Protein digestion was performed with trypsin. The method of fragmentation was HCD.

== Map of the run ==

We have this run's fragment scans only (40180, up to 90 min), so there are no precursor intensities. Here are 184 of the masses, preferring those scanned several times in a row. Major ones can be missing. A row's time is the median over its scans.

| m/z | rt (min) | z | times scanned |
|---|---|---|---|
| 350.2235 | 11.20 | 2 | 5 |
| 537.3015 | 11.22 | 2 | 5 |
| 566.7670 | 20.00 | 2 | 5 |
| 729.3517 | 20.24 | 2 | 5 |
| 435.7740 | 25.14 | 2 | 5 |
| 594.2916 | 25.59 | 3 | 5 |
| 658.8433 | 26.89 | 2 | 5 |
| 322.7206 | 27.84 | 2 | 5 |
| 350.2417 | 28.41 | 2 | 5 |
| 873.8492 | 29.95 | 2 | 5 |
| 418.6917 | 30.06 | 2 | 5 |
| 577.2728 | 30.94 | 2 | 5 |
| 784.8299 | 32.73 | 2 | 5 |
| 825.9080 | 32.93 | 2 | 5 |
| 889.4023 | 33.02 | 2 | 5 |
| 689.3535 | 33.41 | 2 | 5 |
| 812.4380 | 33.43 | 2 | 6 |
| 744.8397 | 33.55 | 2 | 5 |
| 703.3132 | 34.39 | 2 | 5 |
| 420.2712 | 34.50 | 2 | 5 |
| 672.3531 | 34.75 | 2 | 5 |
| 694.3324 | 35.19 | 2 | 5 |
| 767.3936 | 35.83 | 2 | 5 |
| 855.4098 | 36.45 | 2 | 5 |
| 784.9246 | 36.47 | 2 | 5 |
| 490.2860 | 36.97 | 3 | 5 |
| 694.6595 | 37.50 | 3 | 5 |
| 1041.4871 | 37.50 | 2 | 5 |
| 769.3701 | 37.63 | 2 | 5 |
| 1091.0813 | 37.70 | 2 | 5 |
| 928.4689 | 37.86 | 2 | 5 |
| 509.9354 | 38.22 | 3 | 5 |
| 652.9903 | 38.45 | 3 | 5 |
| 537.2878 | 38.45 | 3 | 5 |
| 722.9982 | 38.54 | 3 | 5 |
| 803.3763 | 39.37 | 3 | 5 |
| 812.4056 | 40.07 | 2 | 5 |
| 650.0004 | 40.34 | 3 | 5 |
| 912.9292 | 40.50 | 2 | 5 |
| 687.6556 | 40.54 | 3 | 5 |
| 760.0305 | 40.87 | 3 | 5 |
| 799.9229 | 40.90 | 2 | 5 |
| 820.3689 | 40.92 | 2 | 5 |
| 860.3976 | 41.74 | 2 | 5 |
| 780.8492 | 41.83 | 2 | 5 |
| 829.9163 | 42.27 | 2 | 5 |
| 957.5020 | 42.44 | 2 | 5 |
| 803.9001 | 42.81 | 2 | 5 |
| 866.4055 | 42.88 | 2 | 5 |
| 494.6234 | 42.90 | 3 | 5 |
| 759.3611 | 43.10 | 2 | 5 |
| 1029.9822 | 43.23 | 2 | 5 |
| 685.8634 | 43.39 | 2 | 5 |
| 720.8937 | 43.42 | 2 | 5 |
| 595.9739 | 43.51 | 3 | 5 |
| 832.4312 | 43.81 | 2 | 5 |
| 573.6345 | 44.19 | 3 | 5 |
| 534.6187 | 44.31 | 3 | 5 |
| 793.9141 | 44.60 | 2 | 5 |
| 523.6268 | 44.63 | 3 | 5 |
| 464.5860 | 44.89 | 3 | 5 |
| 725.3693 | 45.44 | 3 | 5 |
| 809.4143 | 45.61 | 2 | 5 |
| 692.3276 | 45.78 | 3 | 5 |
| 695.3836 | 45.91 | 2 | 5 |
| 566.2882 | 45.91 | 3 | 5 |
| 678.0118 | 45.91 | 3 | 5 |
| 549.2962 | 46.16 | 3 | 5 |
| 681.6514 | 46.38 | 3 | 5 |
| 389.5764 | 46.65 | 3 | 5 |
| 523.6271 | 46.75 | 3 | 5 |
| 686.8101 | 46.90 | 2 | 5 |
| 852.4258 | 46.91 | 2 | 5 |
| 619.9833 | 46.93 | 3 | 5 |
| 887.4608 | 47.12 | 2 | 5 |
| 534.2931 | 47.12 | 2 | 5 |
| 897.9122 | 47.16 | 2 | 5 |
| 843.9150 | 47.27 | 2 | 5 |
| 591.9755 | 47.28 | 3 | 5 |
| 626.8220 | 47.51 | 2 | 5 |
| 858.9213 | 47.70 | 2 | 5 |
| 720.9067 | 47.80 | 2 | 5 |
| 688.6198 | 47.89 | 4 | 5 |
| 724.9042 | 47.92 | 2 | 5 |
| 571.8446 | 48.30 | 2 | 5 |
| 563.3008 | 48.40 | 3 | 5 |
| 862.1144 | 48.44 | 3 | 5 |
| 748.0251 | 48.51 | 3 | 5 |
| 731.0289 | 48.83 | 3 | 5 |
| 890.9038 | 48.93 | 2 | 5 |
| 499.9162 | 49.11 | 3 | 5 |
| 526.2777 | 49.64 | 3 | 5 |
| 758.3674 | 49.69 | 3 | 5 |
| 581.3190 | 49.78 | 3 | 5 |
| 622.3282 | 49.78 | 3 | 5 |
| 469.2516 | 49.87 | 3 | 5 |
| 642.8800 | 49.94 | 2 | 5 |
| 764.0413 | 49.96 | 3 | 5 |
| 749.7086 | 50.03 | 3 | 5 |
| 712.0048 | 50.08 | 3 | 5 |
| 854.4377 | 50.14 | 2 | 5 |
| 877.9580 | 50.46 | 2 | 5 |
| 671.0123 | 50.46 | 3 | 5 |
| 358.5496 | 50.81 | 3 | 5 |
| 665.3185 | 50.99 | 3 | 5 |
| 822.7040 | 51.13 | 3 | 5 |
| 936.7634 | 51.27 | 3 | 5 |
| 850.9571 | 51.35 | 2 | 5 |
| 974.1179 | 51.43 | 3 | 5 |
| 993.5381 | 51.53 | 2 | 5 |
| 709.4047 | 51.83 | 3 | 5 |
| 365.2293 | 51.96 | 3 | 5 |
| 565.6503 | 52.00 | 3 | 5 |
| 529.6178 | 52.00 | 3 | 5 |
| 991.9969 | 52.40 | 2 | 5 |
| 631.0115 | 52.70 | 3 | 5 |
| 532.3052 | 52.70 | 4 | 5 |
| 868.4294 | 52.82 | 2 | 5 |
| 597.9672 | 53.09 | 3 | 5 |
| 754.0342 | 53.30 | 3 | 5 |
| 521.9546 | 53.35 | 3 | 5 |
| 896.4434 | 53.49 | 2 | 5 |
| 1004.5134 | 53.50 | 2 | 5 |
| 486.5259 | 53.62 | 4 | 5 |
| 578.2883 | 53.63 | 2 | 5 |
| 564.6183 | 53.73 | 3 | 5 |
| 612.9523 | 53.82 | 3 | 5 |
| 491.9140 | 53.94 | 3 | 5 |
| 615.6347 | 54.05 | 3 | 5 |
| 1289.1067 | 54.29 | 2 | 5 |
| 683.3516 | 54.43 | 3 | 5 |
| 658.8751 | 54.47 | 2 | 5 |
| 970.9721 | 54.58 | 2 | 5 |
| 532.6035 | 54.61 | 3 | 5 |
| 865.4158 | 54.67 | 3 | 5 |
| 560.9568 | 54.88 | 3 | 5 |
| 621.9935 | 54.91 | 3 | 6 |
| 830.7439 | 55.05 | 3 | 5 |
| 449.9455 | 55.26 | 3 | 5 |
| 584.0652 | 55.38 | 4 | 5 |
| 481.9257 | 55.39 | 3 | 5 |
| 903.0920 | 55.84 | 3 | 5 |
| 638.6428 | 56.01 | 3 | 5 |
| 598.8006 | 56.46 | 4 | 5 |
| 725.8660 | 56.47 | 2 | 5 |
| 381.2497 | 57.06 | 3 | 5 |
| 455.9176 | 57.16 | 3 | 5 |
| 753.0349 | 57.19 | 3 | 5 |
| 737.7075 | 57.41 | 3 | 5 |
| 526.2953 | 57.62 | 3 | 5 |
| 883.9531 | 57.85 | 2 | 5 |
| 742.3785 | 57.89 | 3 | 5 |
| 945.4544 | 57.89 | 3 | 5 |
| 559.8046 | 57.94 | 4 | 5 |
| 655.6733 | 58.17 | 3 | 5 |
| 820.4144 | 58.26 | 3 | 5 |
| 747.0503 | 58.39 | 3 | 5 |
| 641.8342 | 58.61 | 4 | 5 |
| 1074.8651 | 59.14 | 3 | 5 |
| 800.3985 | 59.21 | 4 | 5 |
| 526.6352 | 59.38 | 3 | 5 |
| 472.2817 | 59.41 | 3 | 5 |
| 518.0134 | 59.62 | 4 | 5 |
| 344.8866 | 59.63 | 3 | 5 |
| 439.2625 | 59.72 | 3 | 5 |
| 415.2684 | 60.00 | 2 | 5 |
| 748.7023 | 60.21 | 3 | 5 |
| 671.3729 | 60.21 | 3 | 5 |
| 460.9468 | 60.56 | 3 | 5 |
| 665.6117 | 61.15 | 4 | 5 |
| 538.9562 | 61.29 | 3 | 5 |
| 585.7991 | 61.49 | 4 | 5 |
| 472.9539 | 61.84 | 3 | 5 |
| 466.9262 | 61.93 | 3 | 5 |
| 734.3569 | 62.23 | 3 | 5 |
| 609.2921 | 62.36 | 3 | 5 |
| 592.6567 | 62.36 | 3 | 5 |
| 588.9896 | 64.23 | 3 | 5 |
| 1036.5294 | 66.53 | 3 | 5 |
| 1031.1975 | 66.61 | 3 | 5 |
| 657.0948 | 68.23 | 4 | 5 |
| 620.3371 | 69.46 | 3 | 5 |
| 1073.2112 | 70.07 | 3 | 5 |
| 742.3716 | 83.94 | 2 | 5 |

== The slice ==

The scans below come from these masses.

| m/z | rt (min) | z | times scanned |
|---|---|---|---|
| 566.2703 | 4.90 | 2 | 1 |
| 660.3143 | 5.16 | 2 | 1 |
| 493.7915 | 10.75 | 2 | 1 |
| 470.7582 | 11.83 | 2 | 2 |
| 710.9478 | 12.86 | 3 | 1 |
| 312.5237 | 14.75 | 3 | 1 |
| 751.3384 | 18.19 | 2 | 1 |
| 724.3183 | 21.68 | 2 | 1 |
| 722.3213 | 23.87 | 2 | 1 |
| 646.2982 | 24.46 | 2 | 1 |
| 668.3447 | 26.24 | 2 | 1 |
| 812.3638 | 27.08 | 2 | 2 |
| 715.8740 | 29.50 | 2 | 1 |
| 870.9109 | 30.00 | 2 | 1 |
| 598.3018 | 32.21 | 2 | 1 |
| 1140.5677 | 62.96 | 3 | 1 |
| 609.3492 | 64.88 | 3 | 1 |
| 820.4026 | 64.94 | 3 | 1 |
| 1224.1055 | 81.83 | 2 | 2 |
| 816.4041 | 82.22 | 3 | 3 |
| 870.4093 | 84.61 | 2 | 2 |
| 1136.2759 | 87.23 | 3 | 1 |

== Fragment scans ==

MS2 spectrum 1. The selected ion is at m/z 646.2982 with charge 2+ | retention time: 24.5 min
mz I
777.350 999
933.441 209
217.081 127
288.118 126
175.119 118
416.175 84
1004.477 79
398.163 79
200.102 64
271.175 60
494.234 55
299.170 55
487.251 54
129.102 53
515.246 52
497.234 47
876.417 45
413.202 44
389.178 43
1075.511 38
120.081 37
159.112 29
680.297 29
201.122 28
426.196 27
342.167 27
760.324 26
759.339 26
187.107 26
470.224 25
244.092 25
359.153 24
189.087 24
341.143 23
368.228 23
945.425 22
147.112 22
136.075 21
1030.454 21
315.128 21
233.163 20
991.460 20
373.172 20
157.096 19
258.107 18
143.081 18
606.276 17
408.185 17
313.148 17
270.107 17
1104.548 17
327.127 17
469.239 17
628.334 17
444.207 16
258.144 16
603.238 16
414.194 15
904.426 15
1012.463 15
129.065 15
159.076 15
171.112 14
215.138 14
Interpretation: TDAAGVPGEGFDR
Conf.: 99%
Alternatives: -
Ion assignments: 120.081: Imm-F, 129.065: int. AG, 129.102: int. GV-CO, 143.081: int. AA, 157.096: int. GV, 175.119: y1, 189.087: a2, 200.102: int. AAG, 217.081: b2, 244.092: int. GEG, 258.107: int. DAA, 270.107: b3-H2O, 288.118: b3, 299.170: int. AAGV, 315.128: int. DAAG, 341.143: b4-H2O, 359.153: b4, 389.178: y7^2+, 398.163: b5-H2O, 416.175: b5, 487.251: a6, 494.234: y4, 497.234: b6-H2O, 515.246: b6, 603.238: int. PGEGFD, 680.297: y6, 759.339: y7-H2O, 760.324: y7-NH3, 777.350: y7, 876.417: y8, 933.441: y9, 1004.477: y10, 1075.511: y11

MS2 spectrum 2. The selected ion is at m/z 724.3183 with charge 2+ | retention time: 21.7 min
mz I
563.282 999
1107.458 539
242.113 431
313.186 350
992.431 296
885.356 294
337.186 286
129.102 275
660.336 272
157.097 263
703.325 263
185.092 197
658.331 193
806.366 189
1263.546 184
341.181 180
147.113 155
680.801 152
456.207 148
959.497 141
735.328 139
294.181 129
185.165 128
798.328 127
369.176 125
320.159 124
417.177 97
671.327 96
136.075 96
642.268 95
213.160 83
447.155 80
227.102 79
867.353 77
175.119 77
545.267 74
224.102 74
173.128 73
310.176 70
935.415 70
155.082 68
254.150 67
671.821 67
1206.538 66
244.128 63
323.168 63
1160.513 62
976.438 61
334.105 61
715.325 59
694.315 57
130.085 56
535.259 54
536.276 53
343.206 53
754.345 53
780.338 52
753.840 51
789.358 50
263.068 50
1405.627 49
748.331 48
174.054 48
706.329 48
Interpretation: SPGVDGEAGDPEW[+3.9949]K
Conf.: 90%
Alternatives: -
Ion assignments: 129.102: y1-H2O, 130.085: y1-NH3, 147.113: y1, 155.082: int. PG, 157.097: a2, 185.092: b2, 224.102: b3-H2O, 227.102: int. PE, 242.113: b3, 254.150: int. PGV, 313.186: a4, 320.159: y2-NH3, 323.168: b4-H2O, 337.186: y2, 341.181: b4, 369.176: int. PGVD, 417.177: int. PEW[+3.9949], 456.207: b5, 545.267: y4-H2O, 563.282: y4, 642.268: b7, 680.801: y13^2+, 735.328: y6, 806.366: y7, 867.353: b10-H2O, 885.356: b10, 935.415: y8, 992.431: y9, 1107.458: y10, 1263.546: y12

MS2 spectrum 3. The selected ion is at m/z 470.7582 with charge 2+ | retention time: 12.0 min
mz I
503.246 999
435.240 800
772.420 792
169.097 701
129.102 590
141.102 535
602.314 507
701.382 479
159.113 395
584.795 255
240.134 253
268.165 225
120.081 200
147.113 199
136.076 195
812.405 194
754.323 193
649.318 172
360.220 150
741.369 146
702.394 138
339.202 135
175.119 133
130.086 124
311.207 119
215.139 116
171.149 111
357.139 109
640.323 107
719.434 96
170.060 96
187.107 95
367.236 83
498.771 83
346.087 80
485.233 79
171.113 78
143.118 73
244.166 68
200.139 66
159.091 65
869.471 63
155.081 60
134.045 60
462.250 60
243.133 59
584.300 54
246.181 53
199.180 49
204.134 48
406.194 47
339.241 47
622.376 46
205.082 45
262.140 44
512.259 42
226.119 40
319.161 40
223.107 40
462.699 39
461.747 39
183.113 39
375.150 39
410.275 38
Interpretation: APAVVPSGDK
Conf.: 99%
Alternatives: -
Ion assignments: 129.102: y1-H2O, 130.086: y1-NH3, 141.102: a2, 143.118: int. AV-CO, 147.113: y1, 169.097: b2, 171.113: int. AV, 240.134: b3, 262.140: y2, 268.165: int. PAV, 311.207: a4, 319.161: y3, 339.202: b4, 357.139: int. PSGD, 367.236: int. PAVV, 406.194: y4, 435.240: y9^2+, 462.250: precursor-NH3^2+, 485.233: y5-H2O, 503.246: y5, 584.300: y6-H2O, 602.314: y6, 701.382: y7, 772.420: y8, 869.471: y9

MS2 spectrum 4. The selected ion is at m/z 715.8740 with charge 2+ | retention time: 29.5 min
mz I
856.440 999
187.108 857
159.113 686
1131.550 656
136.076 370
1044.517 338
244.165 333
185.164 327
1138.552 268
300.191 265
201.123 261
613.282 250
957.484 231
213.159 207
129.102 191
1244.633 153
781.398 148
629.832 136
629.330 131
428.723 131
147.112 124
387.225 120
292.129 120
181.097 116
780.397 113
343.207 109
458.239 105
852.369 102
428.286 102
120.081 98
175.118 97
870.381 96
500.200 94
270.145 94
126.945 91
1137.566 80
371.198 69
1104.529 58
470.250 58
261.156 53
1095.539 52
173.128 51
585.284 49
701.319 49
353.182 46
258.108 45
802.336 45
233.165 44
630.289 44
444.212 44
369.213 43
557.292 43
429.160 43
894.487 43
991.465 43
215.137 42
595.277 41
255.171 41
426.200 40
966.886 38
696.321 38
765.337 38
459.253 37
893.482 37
Interpretation: SVISSTPSEDALPK
Conf.: 99%
Alternatives: -
Ion assignments: 129.102: y1-H2O, 147.112: y1, 159.113: a2, 173.128: int. IS-CO, 185.164: int. VI-CO, 187.108: b2, 201.123: int. IS, 213.159: int. VI, 244.165: y2, 300.191: b3, 369.213: b4-H2O, 387.225: b4, 428.286: y4, 428.723: y8^2+, 429.160: int. PSED, 500.200: int. PSEDA, 557.292: b6-H2O, 613.282: int. PSEDAL, 856.440: y8, 957.484: y9, 1044.517: y10, 1131.550: y11, 1244.633: y12

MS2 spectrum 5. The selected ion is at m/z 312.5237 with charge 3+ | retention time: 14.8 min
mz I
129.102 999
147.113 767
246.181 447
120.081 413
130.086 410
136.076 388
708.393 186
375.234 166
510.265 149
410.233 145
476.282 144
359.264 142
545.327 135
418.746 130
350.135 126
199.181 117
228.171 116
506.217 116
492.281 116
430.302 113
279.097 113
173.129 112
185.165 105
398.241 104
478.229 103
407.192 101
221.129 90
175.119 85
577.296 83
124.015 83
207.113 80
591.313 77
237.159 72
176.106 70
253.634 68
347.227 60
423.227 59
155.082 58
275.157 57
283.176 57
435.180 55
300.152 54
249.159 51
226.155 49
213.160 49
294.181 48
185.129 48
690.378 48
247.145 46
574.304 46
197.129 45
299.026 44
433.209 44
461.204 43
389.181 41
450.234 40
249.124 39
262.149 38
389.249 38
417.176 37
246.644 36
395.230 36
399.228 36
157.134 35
Interpretation: VKYDALVK
Conf.: 99%
Alternatives: -
Ion assignments: 129.102: y1-H2O, 130.086: y1-NH3, 136.076: Imm-Y, 147.113: y1, 157.134: int. AL-CO, 185.129: int. AL, 185.165: int. LV-CO, 213.160: int. LV, 228.171: b2, 246.181: y2, 253.634: b4^2+, 279.097: int. YD, 350.135: int. YDA, 359.264: y3, 395.230: b7^2+, 407.192: int. KYD, 410.233: y7-NH3^2+, 418.746: y7^2+, 430.302: y4, 478.229: int. KYDA, 545.327: y5, 577.296: b5, 690.378: b6, 708.393: y6

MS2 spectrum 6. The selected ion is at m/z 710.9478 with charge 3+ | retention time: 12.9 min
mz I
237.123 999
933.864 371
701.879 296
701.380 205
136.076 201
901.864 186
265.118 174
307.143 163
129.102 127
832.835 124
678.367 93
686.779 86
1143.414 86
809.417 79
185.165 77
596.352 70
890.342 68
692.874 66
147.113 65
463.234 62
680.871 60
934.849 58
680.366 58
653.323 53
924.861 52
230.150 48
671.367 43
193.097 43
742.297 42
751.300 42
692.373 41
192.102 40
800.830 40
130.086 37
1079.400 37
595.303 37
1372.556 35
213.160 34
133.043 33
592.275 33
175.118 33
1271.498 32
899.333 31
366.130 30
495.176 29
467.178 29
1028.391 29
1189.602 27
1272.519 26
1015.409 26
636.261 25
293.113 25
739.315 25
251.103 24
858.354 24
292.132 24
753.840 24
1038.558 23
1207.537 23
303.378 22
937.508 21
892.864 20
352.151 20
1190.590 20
Interpretation: TYSDYETKDEC[+57.0215]M[+15.9949]EGVC[+57.0215]K
Conf.: 99%
Alternatives: -
Ion assignments: 129.102: y1-H2O, 130.086: y1-NH3, 133.043: Imm-C(cam), 136.076: Imm-Y, 147.113: y1, 230.150: int. TK, 237.123: a2, 251.103: int. YS, 265.118: b2, 293.113: int. YE, 307.143: y2, 352.151: b3, 366.130: int. YSD, 463.234: y4, 467.178: b4, 495.176: int. SDYE, 592.275: y5, 636.261: y10^2+, 686.779: y11^2+, 739.315: y6, 742.297: y12-H2O^2+, 751.300: y12^2+, 800.830: y13-CH4SO^2+, 832.835: y13^2+, 858.354: y14-CH4SO^2+, 890.342: y14^2+, 899.333: y7, 901.864: y15-CH4SO^2+, 924.861: y15-H2O^2+, 933.864: y15^2+, 1015.409: y16^2+, 1028.391: y8, 1143.414: y9, 1271.498: y10, 1372.556: y11

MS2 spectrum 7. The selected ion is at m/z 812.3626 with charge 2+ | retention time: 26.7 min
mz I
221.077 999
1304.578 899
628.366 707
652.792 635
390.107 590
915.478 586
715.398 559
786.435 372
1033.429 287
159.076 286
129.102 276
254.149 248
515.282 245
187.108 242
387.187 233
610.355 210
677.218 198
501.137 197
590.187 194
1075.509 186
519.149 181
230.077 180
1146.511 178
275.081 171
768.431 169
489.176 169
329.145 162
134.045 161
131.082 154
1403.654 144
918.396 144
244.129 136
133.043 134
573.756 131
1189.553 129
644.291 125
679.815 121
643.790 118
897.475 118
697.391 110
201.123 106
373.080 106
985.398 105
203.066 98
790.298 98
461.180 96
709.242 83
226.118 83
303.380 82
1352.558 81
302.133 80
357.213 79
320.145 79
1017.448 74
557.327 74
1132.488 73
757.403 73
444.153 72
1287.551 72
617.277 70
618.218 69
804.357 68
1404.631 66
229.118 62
Interpretation: no peptide assigned

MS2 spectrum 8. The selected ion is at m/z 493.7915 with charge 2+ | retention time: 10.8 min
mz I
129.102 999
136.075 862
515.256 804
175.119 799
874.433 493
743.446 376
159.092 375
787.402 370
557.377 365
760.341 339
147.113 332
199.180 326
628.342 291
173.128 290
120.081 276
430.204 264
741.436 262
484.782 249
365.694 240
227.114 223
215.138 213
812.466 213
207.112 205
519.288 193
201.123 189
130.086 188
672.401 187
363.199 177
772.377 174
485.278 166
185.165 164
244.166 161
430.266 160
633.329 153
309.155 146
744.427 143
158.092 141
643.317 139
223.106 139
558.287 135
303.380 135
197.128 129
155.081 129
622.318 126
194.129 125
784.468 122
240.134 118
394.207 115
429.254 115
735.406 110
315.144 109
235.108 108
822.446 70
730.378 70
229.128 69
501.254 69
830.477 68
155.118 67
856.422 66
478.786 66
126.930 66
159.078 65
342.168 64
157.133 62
Interpretation: SRADVVLAR
Conf.: 99%
Alternatives: -
Ion assignments: 158.092: y1-NH3, 175.119: y1, 227.114: b2-NH3, 229.128: y2-NH3, 430.204: b4, 484.782: precursor-H2O^2+, 485.278: precursor-NH3^2+, 557.377: y5, 628.342: b6, 672.401: y6, 741.436: b7, 743.446: y7, 784.468: a8, 812.466: b8

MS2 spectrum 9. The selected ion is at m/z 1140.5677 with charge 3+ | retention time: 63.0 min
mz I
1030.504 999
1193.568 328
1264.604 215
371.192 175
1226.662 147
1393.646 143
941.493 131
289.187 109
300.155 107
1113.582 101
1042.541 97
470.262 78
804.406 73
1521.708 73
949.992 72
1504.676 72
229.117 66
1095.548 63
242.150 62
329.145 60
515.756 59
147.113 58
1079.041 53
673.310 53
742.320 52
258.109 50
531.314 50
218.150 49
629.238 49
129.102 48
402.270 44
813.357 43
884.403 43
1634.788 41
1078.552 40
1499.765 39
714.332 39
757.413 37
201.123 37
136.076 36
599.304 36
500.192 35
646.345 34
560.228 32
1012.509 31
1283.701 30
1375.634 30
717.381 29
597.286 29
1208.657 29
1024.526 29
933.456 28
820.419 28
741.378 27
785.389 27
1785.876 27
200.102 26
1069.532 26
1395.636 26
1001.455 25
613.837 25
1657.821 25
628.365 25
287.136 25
Interpretation: DLAAVEDKVTALGSESAQLQEAYPESADEIAAK
Conf.: 99%
Alternatives: -
Ion assignments: 129.102: y1-H2O, 136.076: Imm-Y, 147.113: y1, 200.102: int. AQ, 201.123: a2, 218.150: y2, 229.117: b2, 242.150: int. QL, 258.109: int. QE, 287.136: int. SAQ, 289.187: y3, 300.155: b3, 329.145: int. QEA, 371.192: b4, 402.270: y4, 470.262: b5, 515.756: y10^2+, 531.314: y5, 597.286: y11^2+, 599.304: b6, 613.837: b12^2+, 629.238: int. PESADE, 646.345: y6, 714.332: b7, 717.381: y7, 741.378: b15-H2O^2+, 785.389: b16-NH3^2+, 804.406: y8, 820.419: b17-H2O^2+, 933.456: y9, 941.493: b9, 949.992: b19^2+, 1024.526: b10-H2O, 1030.504: y10, 1042.541: b10, 1069.532: b21-H2O^2+, 1078.552: b21^2+, 1113.582: b11, 1193.568: y11, 1208.657: b12-H2O, 1226.662: b12, 1264.604: y12, 1375.634: y13-H2O, 1393.646: y13, 1499.765: b15, 1504.676: y14-NH3, 1521.708: y14, 1634.788: y15, 1657.821: b17, 1785.876: b18

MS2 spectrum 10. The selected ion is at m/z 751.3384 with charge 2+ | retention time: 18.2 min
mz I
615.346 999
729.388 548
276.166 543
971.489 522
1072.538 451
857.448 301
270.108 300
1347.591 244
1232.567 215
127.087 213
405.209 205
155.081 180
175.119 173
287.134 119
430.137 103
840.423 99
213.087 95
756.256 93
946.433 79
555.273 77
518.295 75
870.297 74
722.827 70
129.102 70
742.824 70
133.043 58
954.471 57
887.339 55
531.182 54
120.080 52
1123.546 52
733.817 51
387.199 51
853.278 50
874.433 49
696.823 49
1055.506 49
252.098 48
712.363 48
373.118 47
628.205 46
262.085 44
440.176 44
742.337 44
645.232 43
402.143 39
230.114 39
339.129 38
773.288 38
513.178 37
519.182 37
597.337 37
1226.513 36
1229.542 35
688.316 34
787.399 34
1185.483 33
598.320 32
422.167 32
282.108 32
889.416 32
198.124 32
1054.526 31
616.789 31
Interpretation: GPDC[+57.0215]TNQNPLETR
Conf.: 99%
Alternatives: -
Ion assignments: 127.087: a2, 133.043: Imm-C(cam), 155.081: b2, 175.119: y1, 213.087: int. PD, 252.098: b3-H2O, 262.085: int. C[+57.0215]T, 270.108: b3, 276.166: y2, 373.118: int. PDC[+57.0215], 387.199: y3-H2O, 402.143: a4, 405.209: y3, 430.137: b4, 513.178: b5-H2O, 518.295: y4, 531.182: b5, 597.337: y5-H2O, 598.320: y5-NH3, 615.346: y5, 616.789: y10^2+, 628.205: b6-NH3, 645.232: b6, 712.363: y6-NH3, 722.827: y12^2+, 729.388: y6, 742.337: precursor-H2O^2+, 742.824: precursor-NH3^2+, 756.256: b7-NH3, 773.288: b7, 840.423: y7-NH3, 857.448: y7, 870.297: b8-NH3, 954.471: y8-NH3, 971.489: y8, 1054.526: y9-H2O, 1055.506: y9-NH3, 1072.538: y9, 1226.513: b11, 1232.567: y10, 1347.591: y11

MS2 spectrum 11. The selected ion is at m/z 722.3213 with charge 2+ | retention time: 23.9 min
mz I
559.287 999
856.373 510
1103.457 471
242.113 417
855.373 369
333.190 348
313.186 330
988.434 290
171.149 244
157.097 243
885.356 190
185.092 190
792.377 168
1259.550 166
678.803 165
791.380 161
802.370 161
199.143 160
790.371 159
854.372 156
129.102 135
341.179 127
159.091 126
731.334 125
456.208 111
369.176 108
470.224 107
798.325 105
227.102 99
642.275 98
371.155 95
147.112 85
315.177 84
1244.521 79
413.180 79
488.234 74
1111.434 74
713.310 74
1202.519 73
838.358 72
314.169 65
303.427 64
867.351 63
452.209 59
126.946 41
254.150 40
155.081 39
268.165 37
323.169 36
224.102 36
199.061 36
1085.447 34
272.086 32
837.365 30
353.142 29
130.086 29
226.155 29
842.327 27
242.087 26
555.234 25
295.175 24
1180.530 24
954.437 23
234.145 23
Compared with scan 2, the neutral mass is about 3.99 Da lighter. Recurring here: that scan's b2, b3, b4, b5, b7, b10 and y1. Shifted by that mass: scan 2's y2 to 333.190, y4 to 559.287, y6 to 731.334, y7 to 802.370, y9 to 988.434.
Interpretation: SPGVDGEAGDPEWK
Conf.: 99%
Alternatives: -
Ion assignments: 129.102: y1-H2O, 130.086: y1-NH3, 147.112: y1, 155.081: int. PG, 157.097: a2, 159.091: Imm-W, 185.092: b2, 224.102: b3-H2O, 227.102: int. PE, 242.113: b3, 254.150: int. PGV, 313.186: a4, 323.169: b4-H2O, 333.190: y2, 341.179: b4, 369.176: int. PGVD, 413.180: int. PEW, 456.208: b5, 559.287: y4, 642.275: b7, 678.803: y13^2+, 713.310: b8, 731.334: y6, 802.370: y7, 867.351: b10-H2O, 885.356: b10, 988.434: y9, 1085.447: y10-H2O, 1103.457: y10, 1202.519: y11, 1259.550: y12

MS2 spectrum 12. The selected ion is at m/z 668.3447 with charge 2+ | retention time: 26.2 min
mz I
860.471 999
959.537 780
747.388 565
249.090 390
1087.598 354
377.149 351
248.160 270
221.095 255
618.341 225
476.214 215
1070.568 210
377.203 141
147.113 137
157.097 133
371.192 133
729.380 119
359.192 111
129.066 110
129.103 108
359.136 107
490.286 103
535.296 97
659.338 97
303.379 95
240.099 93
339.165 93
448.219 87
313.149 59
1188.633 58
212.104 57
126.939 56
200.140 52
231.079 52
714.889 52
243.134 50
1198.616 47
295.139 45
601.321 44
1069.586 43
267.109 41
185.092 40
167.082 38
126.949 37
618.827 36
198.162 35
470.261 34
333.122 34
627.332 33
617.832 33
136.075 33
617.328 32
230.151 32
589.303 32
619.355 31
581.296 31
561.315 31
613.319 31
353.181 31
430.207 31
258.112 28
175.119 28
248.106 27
Interpretation: M[+15.9949]TQVIEQLETK
Conf.: 99%
Alternatives: -
Ion assignments: 129.103: y1-H2O, 147.113: y1, 185.092: b2-CH4SO, 221.095: a2, 230.151: y2-H2O, 231.079: b2-H2O, 243.134: int. IE, 248.160: y2, 249.090: b2, 313.149: b3-CH4SO, 353.181: int. IEQ-H2O, 359.136: b3-H2O, 359.192: y3-H2O, 371.192: int. IEQ, 377.149: b3, 377.203: y3, 448.219: a4, 470.261: int. QVIE, 476.214: b4, 490.286: y4, 535.296: y9-H2O^2+, 589.303: b5, 601.321: y5-NH3, 618.341: y5, 659.338: precursor-H2O^2+, 729.380: y6-H2O, 747.388: y6, 860.471: y7, 959.537: y8, 1069.586: y9-H2O, 1070.568: y9-NH3, 1087.598: y9, 1188.633: y10

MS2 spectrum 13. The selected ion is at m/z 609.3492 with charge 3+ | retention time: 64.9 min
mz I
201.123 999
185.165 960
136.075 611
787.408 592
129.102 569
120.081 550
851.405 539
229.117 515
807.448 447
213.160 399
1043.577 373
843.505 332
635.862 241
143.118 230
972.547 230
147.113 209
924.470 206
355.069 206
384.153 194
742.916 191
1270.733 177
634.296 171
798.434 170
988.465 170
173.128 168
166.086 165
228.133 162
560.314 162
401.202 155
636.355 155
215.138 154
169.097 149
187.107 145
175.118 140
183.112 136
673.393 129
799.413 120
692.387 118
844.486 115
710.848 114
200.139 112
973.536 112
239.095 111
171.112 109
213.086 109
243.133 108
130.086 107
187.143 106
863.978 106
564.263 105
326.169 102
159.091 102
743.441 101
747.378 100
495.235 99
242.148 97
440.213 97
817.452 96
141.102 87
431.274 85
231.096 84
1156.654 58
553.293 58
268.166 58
Interpretation: VLETINLAEGLIEQRK
Conf.: 99%
Alternatives: -
Ion assignments: 129.102: y1-H2O, 130.086: y1-NH3, 147.113: y1, 185.165: a2, 213.160: b2, 431.274: y3, 560.314: y4, 635.862: y11^2+, 673.393: y5, 742.916: y13^2+, 798.434: y14-H2O^2+, 807.448: y14^2+, 843.505: y7, 863.978: y15^2+, 972.547: y8, 1043.577: y9, 1156.654: y10, 1270.733: y11

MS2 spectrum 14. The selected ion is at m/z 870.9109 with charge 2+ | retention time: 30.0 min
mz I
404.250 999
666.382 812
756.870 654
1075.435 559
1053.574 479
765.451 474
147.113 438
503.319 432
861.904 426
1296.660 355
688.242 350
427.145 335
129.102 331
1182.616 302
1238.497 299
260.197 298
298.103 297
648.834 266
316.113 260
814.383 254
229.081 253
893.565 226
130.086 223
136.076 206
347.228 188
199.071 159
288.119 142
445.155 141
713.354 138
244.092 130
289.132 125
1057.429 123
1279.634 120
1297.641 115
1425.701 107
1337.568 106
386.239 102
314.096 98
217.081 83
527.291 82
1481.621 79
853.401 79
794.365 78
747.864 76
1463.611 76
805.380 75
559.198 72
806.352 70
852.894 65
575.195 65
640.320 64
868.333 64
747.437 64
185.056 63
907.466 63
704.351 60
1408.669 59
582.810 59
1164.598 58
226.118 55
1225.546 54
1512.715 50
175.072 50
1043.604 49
Interpretation: [+42.0106]-ADSENEC[+57.0215]KVYVGSLK
Conf.: 99%
Alternatives: -
Ion assignments: 129.102: y1-H2O, 130.086: y1-NH3, 136.076: Imm-Y, 147.113: y1, 199.071: int. SE-H2O, 217.081: int. SE, 229.081: b2, 244.092: int. EN, 260.197: y2, 288.119: a3, 289.132: int. C[+57.0215]K, 298.103: b3-H2O, 316.113: b3, 347.228: y3, 386.239: y4-H2O, 404.250: y4, 427.145: b4-H2O, 445.155: b4, 503.319: y5, 527.291: y9^2+, 559.198: b5, 582.810: y10-H2O^2+, 640.320: y11-NH3^2+, 648.834: y11^2+, 666.382: y6, 688.242: b6, 704.351: y12-H2O^2+, 713.354: y12^2+, 747.437: y7-H2O, 747.864: y13-H2O^2+, 756.870: y13^2+, 765.451: y7, 805.380: y14-H2O^2+, 814.383: y14^2+, 861.904: precursor-H2O^2+, 1053.574: y9, 1057.429: b9-H2O, 1075.435: b9, 1164.598: y10-H2O, 1182.616: y10, 1238.497: b10, 1279.634: y11-NH3, 1296.660: y11, 1337.568: b11, 1408.669: y12-NH3, 1425.701: y12, 1463.611: b13-H2O, 1481.621: b13

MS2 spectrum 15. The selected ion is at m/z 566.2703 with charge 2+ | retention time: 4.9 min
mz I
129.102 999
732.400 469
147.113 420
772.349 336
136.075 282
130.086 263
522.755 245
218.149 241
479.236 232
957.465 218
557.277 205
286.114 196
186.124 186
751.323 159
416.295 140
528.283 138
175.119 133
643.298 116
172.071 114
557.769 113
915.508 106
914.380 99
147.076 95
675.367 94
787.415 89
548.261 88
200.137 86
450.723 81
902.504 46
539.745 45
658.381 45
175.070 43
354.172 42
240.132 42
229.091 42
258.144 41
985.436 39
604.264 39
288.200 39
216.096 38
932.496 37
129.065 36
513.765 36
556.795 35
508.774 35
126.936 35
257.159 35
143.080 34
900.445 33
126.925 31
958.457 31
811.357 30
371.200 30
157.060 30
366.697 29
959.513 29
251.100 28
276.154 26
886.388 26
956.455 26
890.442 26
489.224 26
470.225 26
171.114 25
Interpretation: SSGKEDFYAK
Conf.: 99%
Alternatives: -
Ion assignments: 129.102: y1-H2O, 130.086: y1-NH3, 136.075: Imm-Y, 147.076: a2, 147.113: y1, 157.060: b2-H2O, 175.070: b2, 186.124: int. GK, 200.137: y2-H2O, 218.149: y2, 240.132: int. KE-H2O, 258.144: int. KE, 450.723: y7^2+, 470.225: y8-H2O^2+, 479.236: y8^2+, 489.224: b5, 522.755: y9^2+, 528.283: y4, 604.264: b6, 643.298: y5, 751.323: b7, 772.349: y6, 886.388: a8, 900.445: y7, 914.380: b8, 957.465: y8, 985.436: b9

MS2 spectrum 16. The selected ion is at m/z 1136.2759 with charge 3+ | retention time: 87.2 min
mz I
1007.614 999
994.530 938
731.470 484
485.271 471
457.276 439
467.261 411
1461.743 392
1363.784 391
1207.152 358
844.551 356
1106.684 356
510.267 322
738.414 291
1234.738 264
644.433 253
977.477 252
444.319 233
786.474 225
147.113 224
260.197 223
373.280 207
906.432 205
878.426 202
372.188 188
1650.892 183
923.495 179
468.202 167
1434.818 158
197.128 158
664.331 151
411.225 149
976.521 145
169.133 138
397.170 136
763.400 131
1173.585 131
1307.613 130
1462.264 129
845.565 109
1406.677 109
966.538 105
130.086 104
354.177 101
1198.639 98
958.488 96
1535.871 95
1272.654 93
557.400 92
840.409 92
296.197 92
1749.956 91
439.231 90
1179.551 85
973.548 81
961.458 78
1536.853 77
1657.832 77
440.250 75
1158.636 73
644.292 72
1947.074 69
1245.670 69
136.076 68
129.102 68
Interpretation: LGSGGIPGVGQAPPSDAPVVDTAEQVYISSLALLK
Conf.: 99%
Alternatives: -
Ion assignments: 129.102: y1-H2O, 130.086: y1-NH3, 136.076: Imm-Y, 147.113: y1, 169.133: int. PV-CO, 197.128: int. PV, 260.197: y2, 296.197: int. PVV, 354.177: b5-H2O, 372.188: b5, 373.280: y3, 397.170: int. PPSD, 411.225: int. PVVD, 439.231: int. PGVGQ, 444.319: y4, 457.276: a6, 467.261: b6-H2O, 485.271: b6, 510.267: int. PGVGQA, 557.400: y5, 644.433: y6, 731.470: y7, 738.414: b9, 844.551: y8, 923.495: b11, 966.538: a12, 973.548: y18^2+, 976.521: b12-H2O, 994.530: b12, 1007.614: y9, 1106.684: y10, 1198.639: y23-NH3^2+, 1207.152: y23^2+, 1234.738: y11, 1363.784: y12, 1434.818: y13, 1461.743: b17, 1535.871: y14, 1650.892: y15, 1749.956: y16

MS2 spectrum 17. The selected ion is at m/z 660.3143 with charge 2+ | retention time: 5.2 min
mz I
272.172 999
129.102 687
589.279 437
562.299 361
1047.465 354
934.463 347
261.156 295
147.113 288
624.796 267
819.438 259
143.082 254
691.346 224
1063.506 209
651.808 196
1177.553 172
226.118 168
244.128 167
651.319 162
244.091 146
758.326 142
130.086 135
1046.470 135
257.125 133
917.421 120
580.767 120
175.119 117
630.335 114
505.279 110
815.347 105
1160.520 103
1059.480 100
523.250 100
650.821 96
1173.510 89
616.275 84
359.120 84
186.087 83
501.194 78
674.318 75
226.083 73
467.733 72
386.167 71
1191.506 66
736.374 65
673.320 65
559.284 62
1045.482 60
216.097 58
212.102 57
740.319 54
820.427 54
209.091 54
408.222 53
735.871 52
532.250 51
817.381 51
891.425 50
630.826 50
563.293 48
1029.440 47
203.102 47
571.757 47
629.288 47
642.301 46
Interpretation: AANEDKEGPFNK
Conf.: 99%
Alternatives: -
Ion assignments: 129.102: y1-H2O, 130.086: y1-NH3, 143.082: b2, 147.113: y1, 186.087: int. AN, 216.097: int. NE-CO, 226.083: int. NE-H2O, 244.091: int. NE, 244.128: y2-NH3, 257.125: b3, 261.156: y2, 359.120: int. NED, 386.167: b4, 408.222: y3, 467.733: y8^2+, 501.194: b5, 505.279: y4, 523.250: y9-H2O^2+, 532.250: y9^2+, 562.299: y5, 580.767: y10-NH3^2+, 589.279: y10^2+, 616.275: y11-NH3^2+, 624.796: y11^2+, 629.288: b6, 651.808: precursor-NH3^2+, 674.318: y6-NH3, 691.346: y6, 740.319: b7-H2O, 758.326: b7, 815.347: b8, 819.438: y7, 934.463: y8, 1045.482: y9-H2O, 1046.470: y9-NH3, 1059.480: b10, 1063.506: y9, 1160.520: y10-NH3, 1173.510: b11, 1177.553: y10

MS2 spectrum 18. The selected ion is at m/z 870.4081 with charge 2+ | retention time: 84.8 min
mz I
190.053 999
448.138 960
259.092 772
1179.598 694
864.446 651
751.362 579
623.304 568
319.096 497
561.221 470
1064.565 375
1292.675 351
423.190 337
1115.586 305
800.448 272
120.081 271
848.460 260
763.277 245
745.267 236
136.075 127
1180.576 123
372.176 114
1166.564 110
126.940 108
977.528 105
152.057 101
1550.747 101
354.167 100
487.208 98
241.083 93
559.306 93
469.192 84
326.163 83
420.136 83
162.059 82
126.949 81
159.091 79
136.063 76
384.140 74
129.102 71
Interpretation: [+42.0106]-M[+15.9949]EEIDSLIQSLM[+15.9949]EK
Conf.: 99%
Alternatives: -
Ion assignments: 129.102: y1-H2O, 162.059: a1, 190.053: b1, 241.083: int. EE-H2O, 259.092: int. EE, 319.096: b2, 354.167: int. EEI-H2O, 372.176: int. EEI, 384.140: b3-CH4SO, 420.136: a3, 423.190: y3, 448.138: b3, 559.306: y5-CH4SO, 561.221: b4, 623.304: y5, 745.267: b6-H2O, 751.362: y6, 763.277: b6, 800.448: y7-CH4SO, 864.446: y7, 977.528: y8, 1064.565: y9, 1115.586: y10-CH4SO, 1179.598: y10, 1292.675: y11, 1550.747: y13

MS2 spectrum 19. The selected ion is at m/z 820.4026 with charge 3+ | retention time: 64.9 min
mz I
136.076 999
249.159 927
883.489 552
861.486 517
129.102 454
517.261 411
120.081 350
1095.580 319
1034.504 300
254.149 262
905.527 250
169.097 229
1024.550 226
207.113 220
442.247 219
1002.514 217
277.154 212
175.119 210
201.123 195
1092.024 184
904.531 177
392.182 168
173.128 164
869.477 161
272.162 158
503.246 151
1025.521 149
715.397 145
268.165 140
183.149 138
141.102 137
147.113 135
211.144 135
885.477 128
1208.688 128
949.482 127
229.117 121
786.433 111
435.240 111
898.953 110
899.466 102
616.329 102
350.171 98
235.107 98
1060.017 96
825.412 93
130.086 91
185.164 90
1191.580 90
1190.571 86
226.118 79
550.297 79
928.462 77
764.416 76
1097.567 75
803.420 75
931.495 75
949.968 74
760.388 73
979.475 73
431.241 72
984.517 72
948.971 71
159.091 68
Interpretation: YIDPDNEEM[+15.9949]KIAYPTLLFDR
Conf.: 99%
Alternatives: -
Ion assignments: 120.081: Imm-F, 136.076: Imm-Y, 175.119: y1, 201.123: int. ID-CO, 207.113: int. AY-CO, 229.117: int. ID, 235.107: int. AY, 249.159: a2, 277.154: b2, 392.182: b3, 431.241: y7^2+, 550.297: y4, 764.416: y6, 861.486: y7, 928.462: y15^2+, 1024.550: y8, 1025.521: y17-H2O^2+, 1034.504: y17^2+, 1060.017: y18-CH4SO^2+, 1092.024: y18^2+, 1095.580: y9, 1208.688: y10

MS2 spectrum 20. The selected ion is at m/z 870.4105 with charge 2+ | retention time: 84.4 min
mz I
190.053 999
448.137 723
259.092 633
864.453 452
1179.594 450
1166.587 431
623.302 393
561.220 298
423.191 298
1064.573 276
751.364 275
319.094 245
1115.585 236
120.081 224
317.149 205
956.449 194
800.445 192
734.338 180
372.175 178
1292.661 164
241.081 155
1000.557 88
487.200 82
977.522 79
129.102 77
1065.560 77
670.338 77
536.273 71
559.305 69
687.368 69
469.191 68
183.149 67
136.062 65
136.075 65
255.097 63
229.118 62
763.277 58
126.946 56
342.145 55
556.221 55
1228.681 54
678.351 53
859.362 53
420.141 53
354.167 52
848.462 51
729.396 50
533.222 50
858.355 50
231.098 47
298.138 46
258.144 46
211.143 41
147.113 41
The same precursor as scan 18 and at about the same time. Recurring here: that scan's y3, y5, y6, y7, y8, y9, y10 and y11.
Interpretation: [+42.0106]-M[+15.9949]EEIDSLIQSLM[+15.9949]EK
Conf.: 99%
Alternatives: -
Ion assignments: 129.102: y1-H2O, 147.113: y1, 190.053: b1, 229.118: int. ID, 231.098: int. EE-CO, 241.081: int. EE-H2O, 255.097: b2-CH4SO, 258.144: y2-H2O, 259.092: int. EE, 319.094: b2, 354.167: int. EEI-H2O, 372.175: int. EEI, 420.141: a3, 423.191: y3, 448.137: b3, 487.200: int. EEID, 536.273: y4, 559.305: y5-CH4SO, 561.220: b4, 623.302: y5, 687.368: y6-CH4SO, 734.338: y6-NH3, 751.364: y6, 763.277: b6, 800.445: y7-CH4SO, 858.355: b7-H2O, 859.362: b7-H2O isotope, 864.453: y7, 977.522: y8, 1064.573: y9, 1115.585: y10-CH4SO, 1179.594: y10, 1228.681: y11-CH4SO, 1292.661: y11

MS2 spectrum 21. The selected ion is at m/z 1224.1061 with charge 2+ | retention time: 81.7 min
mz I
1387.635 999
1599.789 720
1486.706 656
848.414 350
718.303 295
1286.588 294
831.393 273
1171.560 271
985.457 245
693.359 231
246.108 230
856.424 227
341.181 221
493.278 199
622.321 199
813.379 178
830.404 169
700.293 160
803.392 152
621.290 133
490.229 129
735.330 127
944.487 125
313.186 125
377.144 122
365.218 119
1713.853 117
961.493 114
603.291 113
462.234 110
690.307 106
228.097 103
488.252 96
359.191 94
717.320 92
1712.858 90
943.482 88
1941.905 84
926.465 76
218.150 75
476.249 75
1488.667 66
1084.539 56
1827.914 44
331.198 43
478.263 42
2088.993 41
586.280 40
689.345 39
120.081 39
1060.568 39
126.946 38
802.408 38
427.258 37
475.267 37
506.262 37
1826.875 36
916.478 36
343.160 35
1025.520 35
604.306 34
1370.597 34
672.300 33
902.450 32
Interpretation: SGTIFDNILVTDSVEYAEQFAK
Conf.: 99%
Alternatives: -
Ion assignments: 120.081: Imm-F, 218.150: y2, 228.097: b3-H2O, 246.108: b3, 331.198: a4, 341.181: b4-H2O, 343.160: int. DNI, 359.191: b4, 365.218: y3, 377.144: int. FDN, 475.267: y4-H2O, 476.249: y4-NH3, 478.263: a5, 488.252: b5-H2O, 490.229: int. IFDN, 493.278: y4, 506.262: b5, 604.306: y5-H2O, 621.290: b6, 622.321: y5, 693.359: y6, 717.320: b7-H2O, 718.303: b7-NH3, 735.330: b7, 830.404: b8-H2O, 831.393: b8-NH3, 848.414: b8, 856.424: y7, 943.482: b9-H2O, 961.493: b9, 985.457: y8, 1060.568: b10, 1084.539: y9, 1171.560: y10, 1286.588: y11, 1370.597: y12-NH3, 1387.635: y12, 1486.706: y13, 1599.789: y14, 1712.858: y15, 1713.853: y15 isotope, 2088.993: y18

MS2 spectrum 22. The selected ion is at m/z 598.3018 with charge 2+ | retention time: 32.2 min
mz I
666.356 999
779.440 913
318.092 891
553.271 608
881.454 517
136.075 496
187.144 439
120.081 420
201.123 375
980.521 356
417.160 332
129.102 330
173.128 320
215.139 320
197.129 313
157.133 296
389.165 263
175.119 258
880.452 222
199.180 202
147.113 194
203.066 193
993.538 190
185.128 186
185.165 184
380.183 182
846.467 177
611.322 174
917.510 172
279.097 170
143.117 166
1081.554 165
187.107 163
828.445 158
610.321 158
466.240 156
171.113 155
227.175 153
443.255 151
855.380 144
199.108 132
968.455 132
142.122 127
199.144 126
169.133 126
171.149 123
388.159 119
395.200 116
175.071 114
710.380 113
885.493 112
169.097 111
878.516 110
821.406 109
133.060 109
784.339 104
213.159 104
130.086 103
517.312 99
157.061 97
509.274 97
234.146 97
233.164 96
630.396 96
Interpretation: SDDVILSAGYR
Conf.: 99%
Alternatives: -
Ion assignments: 136.075: Imm-Y, 175.071: a2, 175.119: y1, 203.066: b2, 318.092: b3, 389.165: a4, 395.200: y3, 417.160: b4, 466.240: y4, 553.271: y5, 666.356: y6, 779.440: y7, 878.516: y8, 993.538: y9

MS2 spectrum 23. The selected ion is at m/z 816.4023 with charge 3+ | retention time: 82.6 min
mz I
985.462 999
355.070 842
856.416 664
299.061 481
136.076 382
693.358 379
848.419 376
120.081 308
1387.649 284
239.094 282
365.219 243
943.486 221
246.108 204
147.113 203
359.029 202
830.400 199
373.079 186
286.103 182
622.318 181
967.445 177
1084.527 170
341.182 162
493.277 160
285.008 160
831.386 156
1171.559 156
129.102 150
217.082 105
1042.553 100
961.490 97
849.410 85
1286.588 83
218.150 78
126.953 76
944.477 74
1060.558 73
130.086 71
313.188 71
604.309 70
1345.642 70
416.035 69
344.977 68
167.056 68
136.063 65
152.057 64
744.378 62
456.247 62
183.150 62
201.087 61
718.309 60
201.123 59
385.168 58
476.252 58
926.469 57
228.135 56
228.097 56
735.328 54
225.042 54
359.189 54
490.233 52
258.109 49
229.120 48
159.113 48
Same neutral mass as scan 21, in a different charge state. Shared peaks include scan 21's y5, y6, y7, y8, y9, y10, y11 and y12.
Interpretation: SGTIFDNILVTDSVEYAEQFAK
Conf.: 99%
Alternatives: -
Ion assignments: 120.081: Imm-F, 129.102: y1-H2O, 130.086: y1-NH3, 136.076: Imm-Y, 147.113: y1, 201.087: int. AE, 201.123: y2-NH3, 217.082: int. TD, 218.150: y2, 228.097: b3-H2O, 228.135: int. NI, 229.120: int. VE, 246.108: b3, 258.109: int. EQ, 341.182: b4-H2O, 359.189: b4, 365.219: y3, 456.247: int. DNIL, 476.252: y4-NH3, 493.277: y4, 604.309: y5-H2O, 622.318: y5, 693.358: y6, 718.309: b7-NH3, 735.328: b7, 830.400: b8-H2O, 831.386: b8-NH3, 848.419: b8, 856.416: y7, 943.486: b9-H2O, 944.477: b9-NH3, 961.490: b9, 967.445: y8-H2O, 985.462: y8, 1042.553: b10-H2O, 1060.558: b10, 1084.527: y9, 1171.559: y10, 1286.588: y11, 1345.642: b13-H2O, 1387.649: y12

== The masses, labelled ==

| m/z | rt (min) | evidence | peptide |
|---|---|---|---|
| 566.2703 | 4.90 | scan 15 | SSGKEDFYAK |
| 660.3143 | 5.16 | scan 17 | AANEDKEGPFNK |
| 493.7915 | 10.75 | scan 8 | SRADVVLAR |
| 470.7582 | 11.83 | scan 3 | APAVVPSGDK |
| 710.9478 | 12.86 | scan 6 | TYSDYETKDEC[+57.0215]M[+15.9949]EGVC[+57.0215]K |
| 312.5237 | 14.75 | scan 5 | VKYDALVK |
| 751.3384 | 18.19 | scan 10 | GPDC[+57.0215]TNQNPLETR |
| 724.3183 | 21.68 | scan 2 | SPGVDGEAGDPEW[+3.9949]K |
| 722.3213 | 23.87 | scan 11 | SPGVDGEAGDPEWK |
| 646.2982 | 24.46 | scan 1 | TDAAGVPGEGFDR |
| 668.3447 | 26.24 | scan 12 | M[+15.9949]TQVIEQLETK |
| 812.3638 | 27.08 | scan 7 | unlabelled |
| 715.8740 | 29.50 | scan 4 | SVISSTPSEDALPK |
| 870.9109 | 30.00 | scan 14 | [+42.0106]-ADSENEC[+57.0215]KVYVGSLK |
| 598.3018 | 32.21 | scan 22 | SDDVILSAGYR |
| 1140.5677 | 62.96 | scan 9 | DLAAVEDKVTALGSESAQLQEAYPESADEIAAK |
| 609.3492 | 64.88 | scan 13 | VLETINLAEGLIEQRK |
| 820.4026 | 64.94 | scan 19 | YIDPDNEEM[+15.9949]KIAYPTLLFDR |
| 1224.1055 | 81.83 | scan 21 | SGTIFDNILVTDSVEYAEQFAK |
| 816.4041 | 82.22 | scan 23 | SGTIFDNILVTDSVEYAEQFAK |
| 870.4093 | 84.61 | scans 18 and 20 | [+42.0106]-M[+15.9949]EEIDSLIQSLM[+15.9949]EK |
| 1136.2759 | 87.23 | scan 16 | LGSGGIPGVGQAPPSDAPVVDTAEQVYISSLALLK |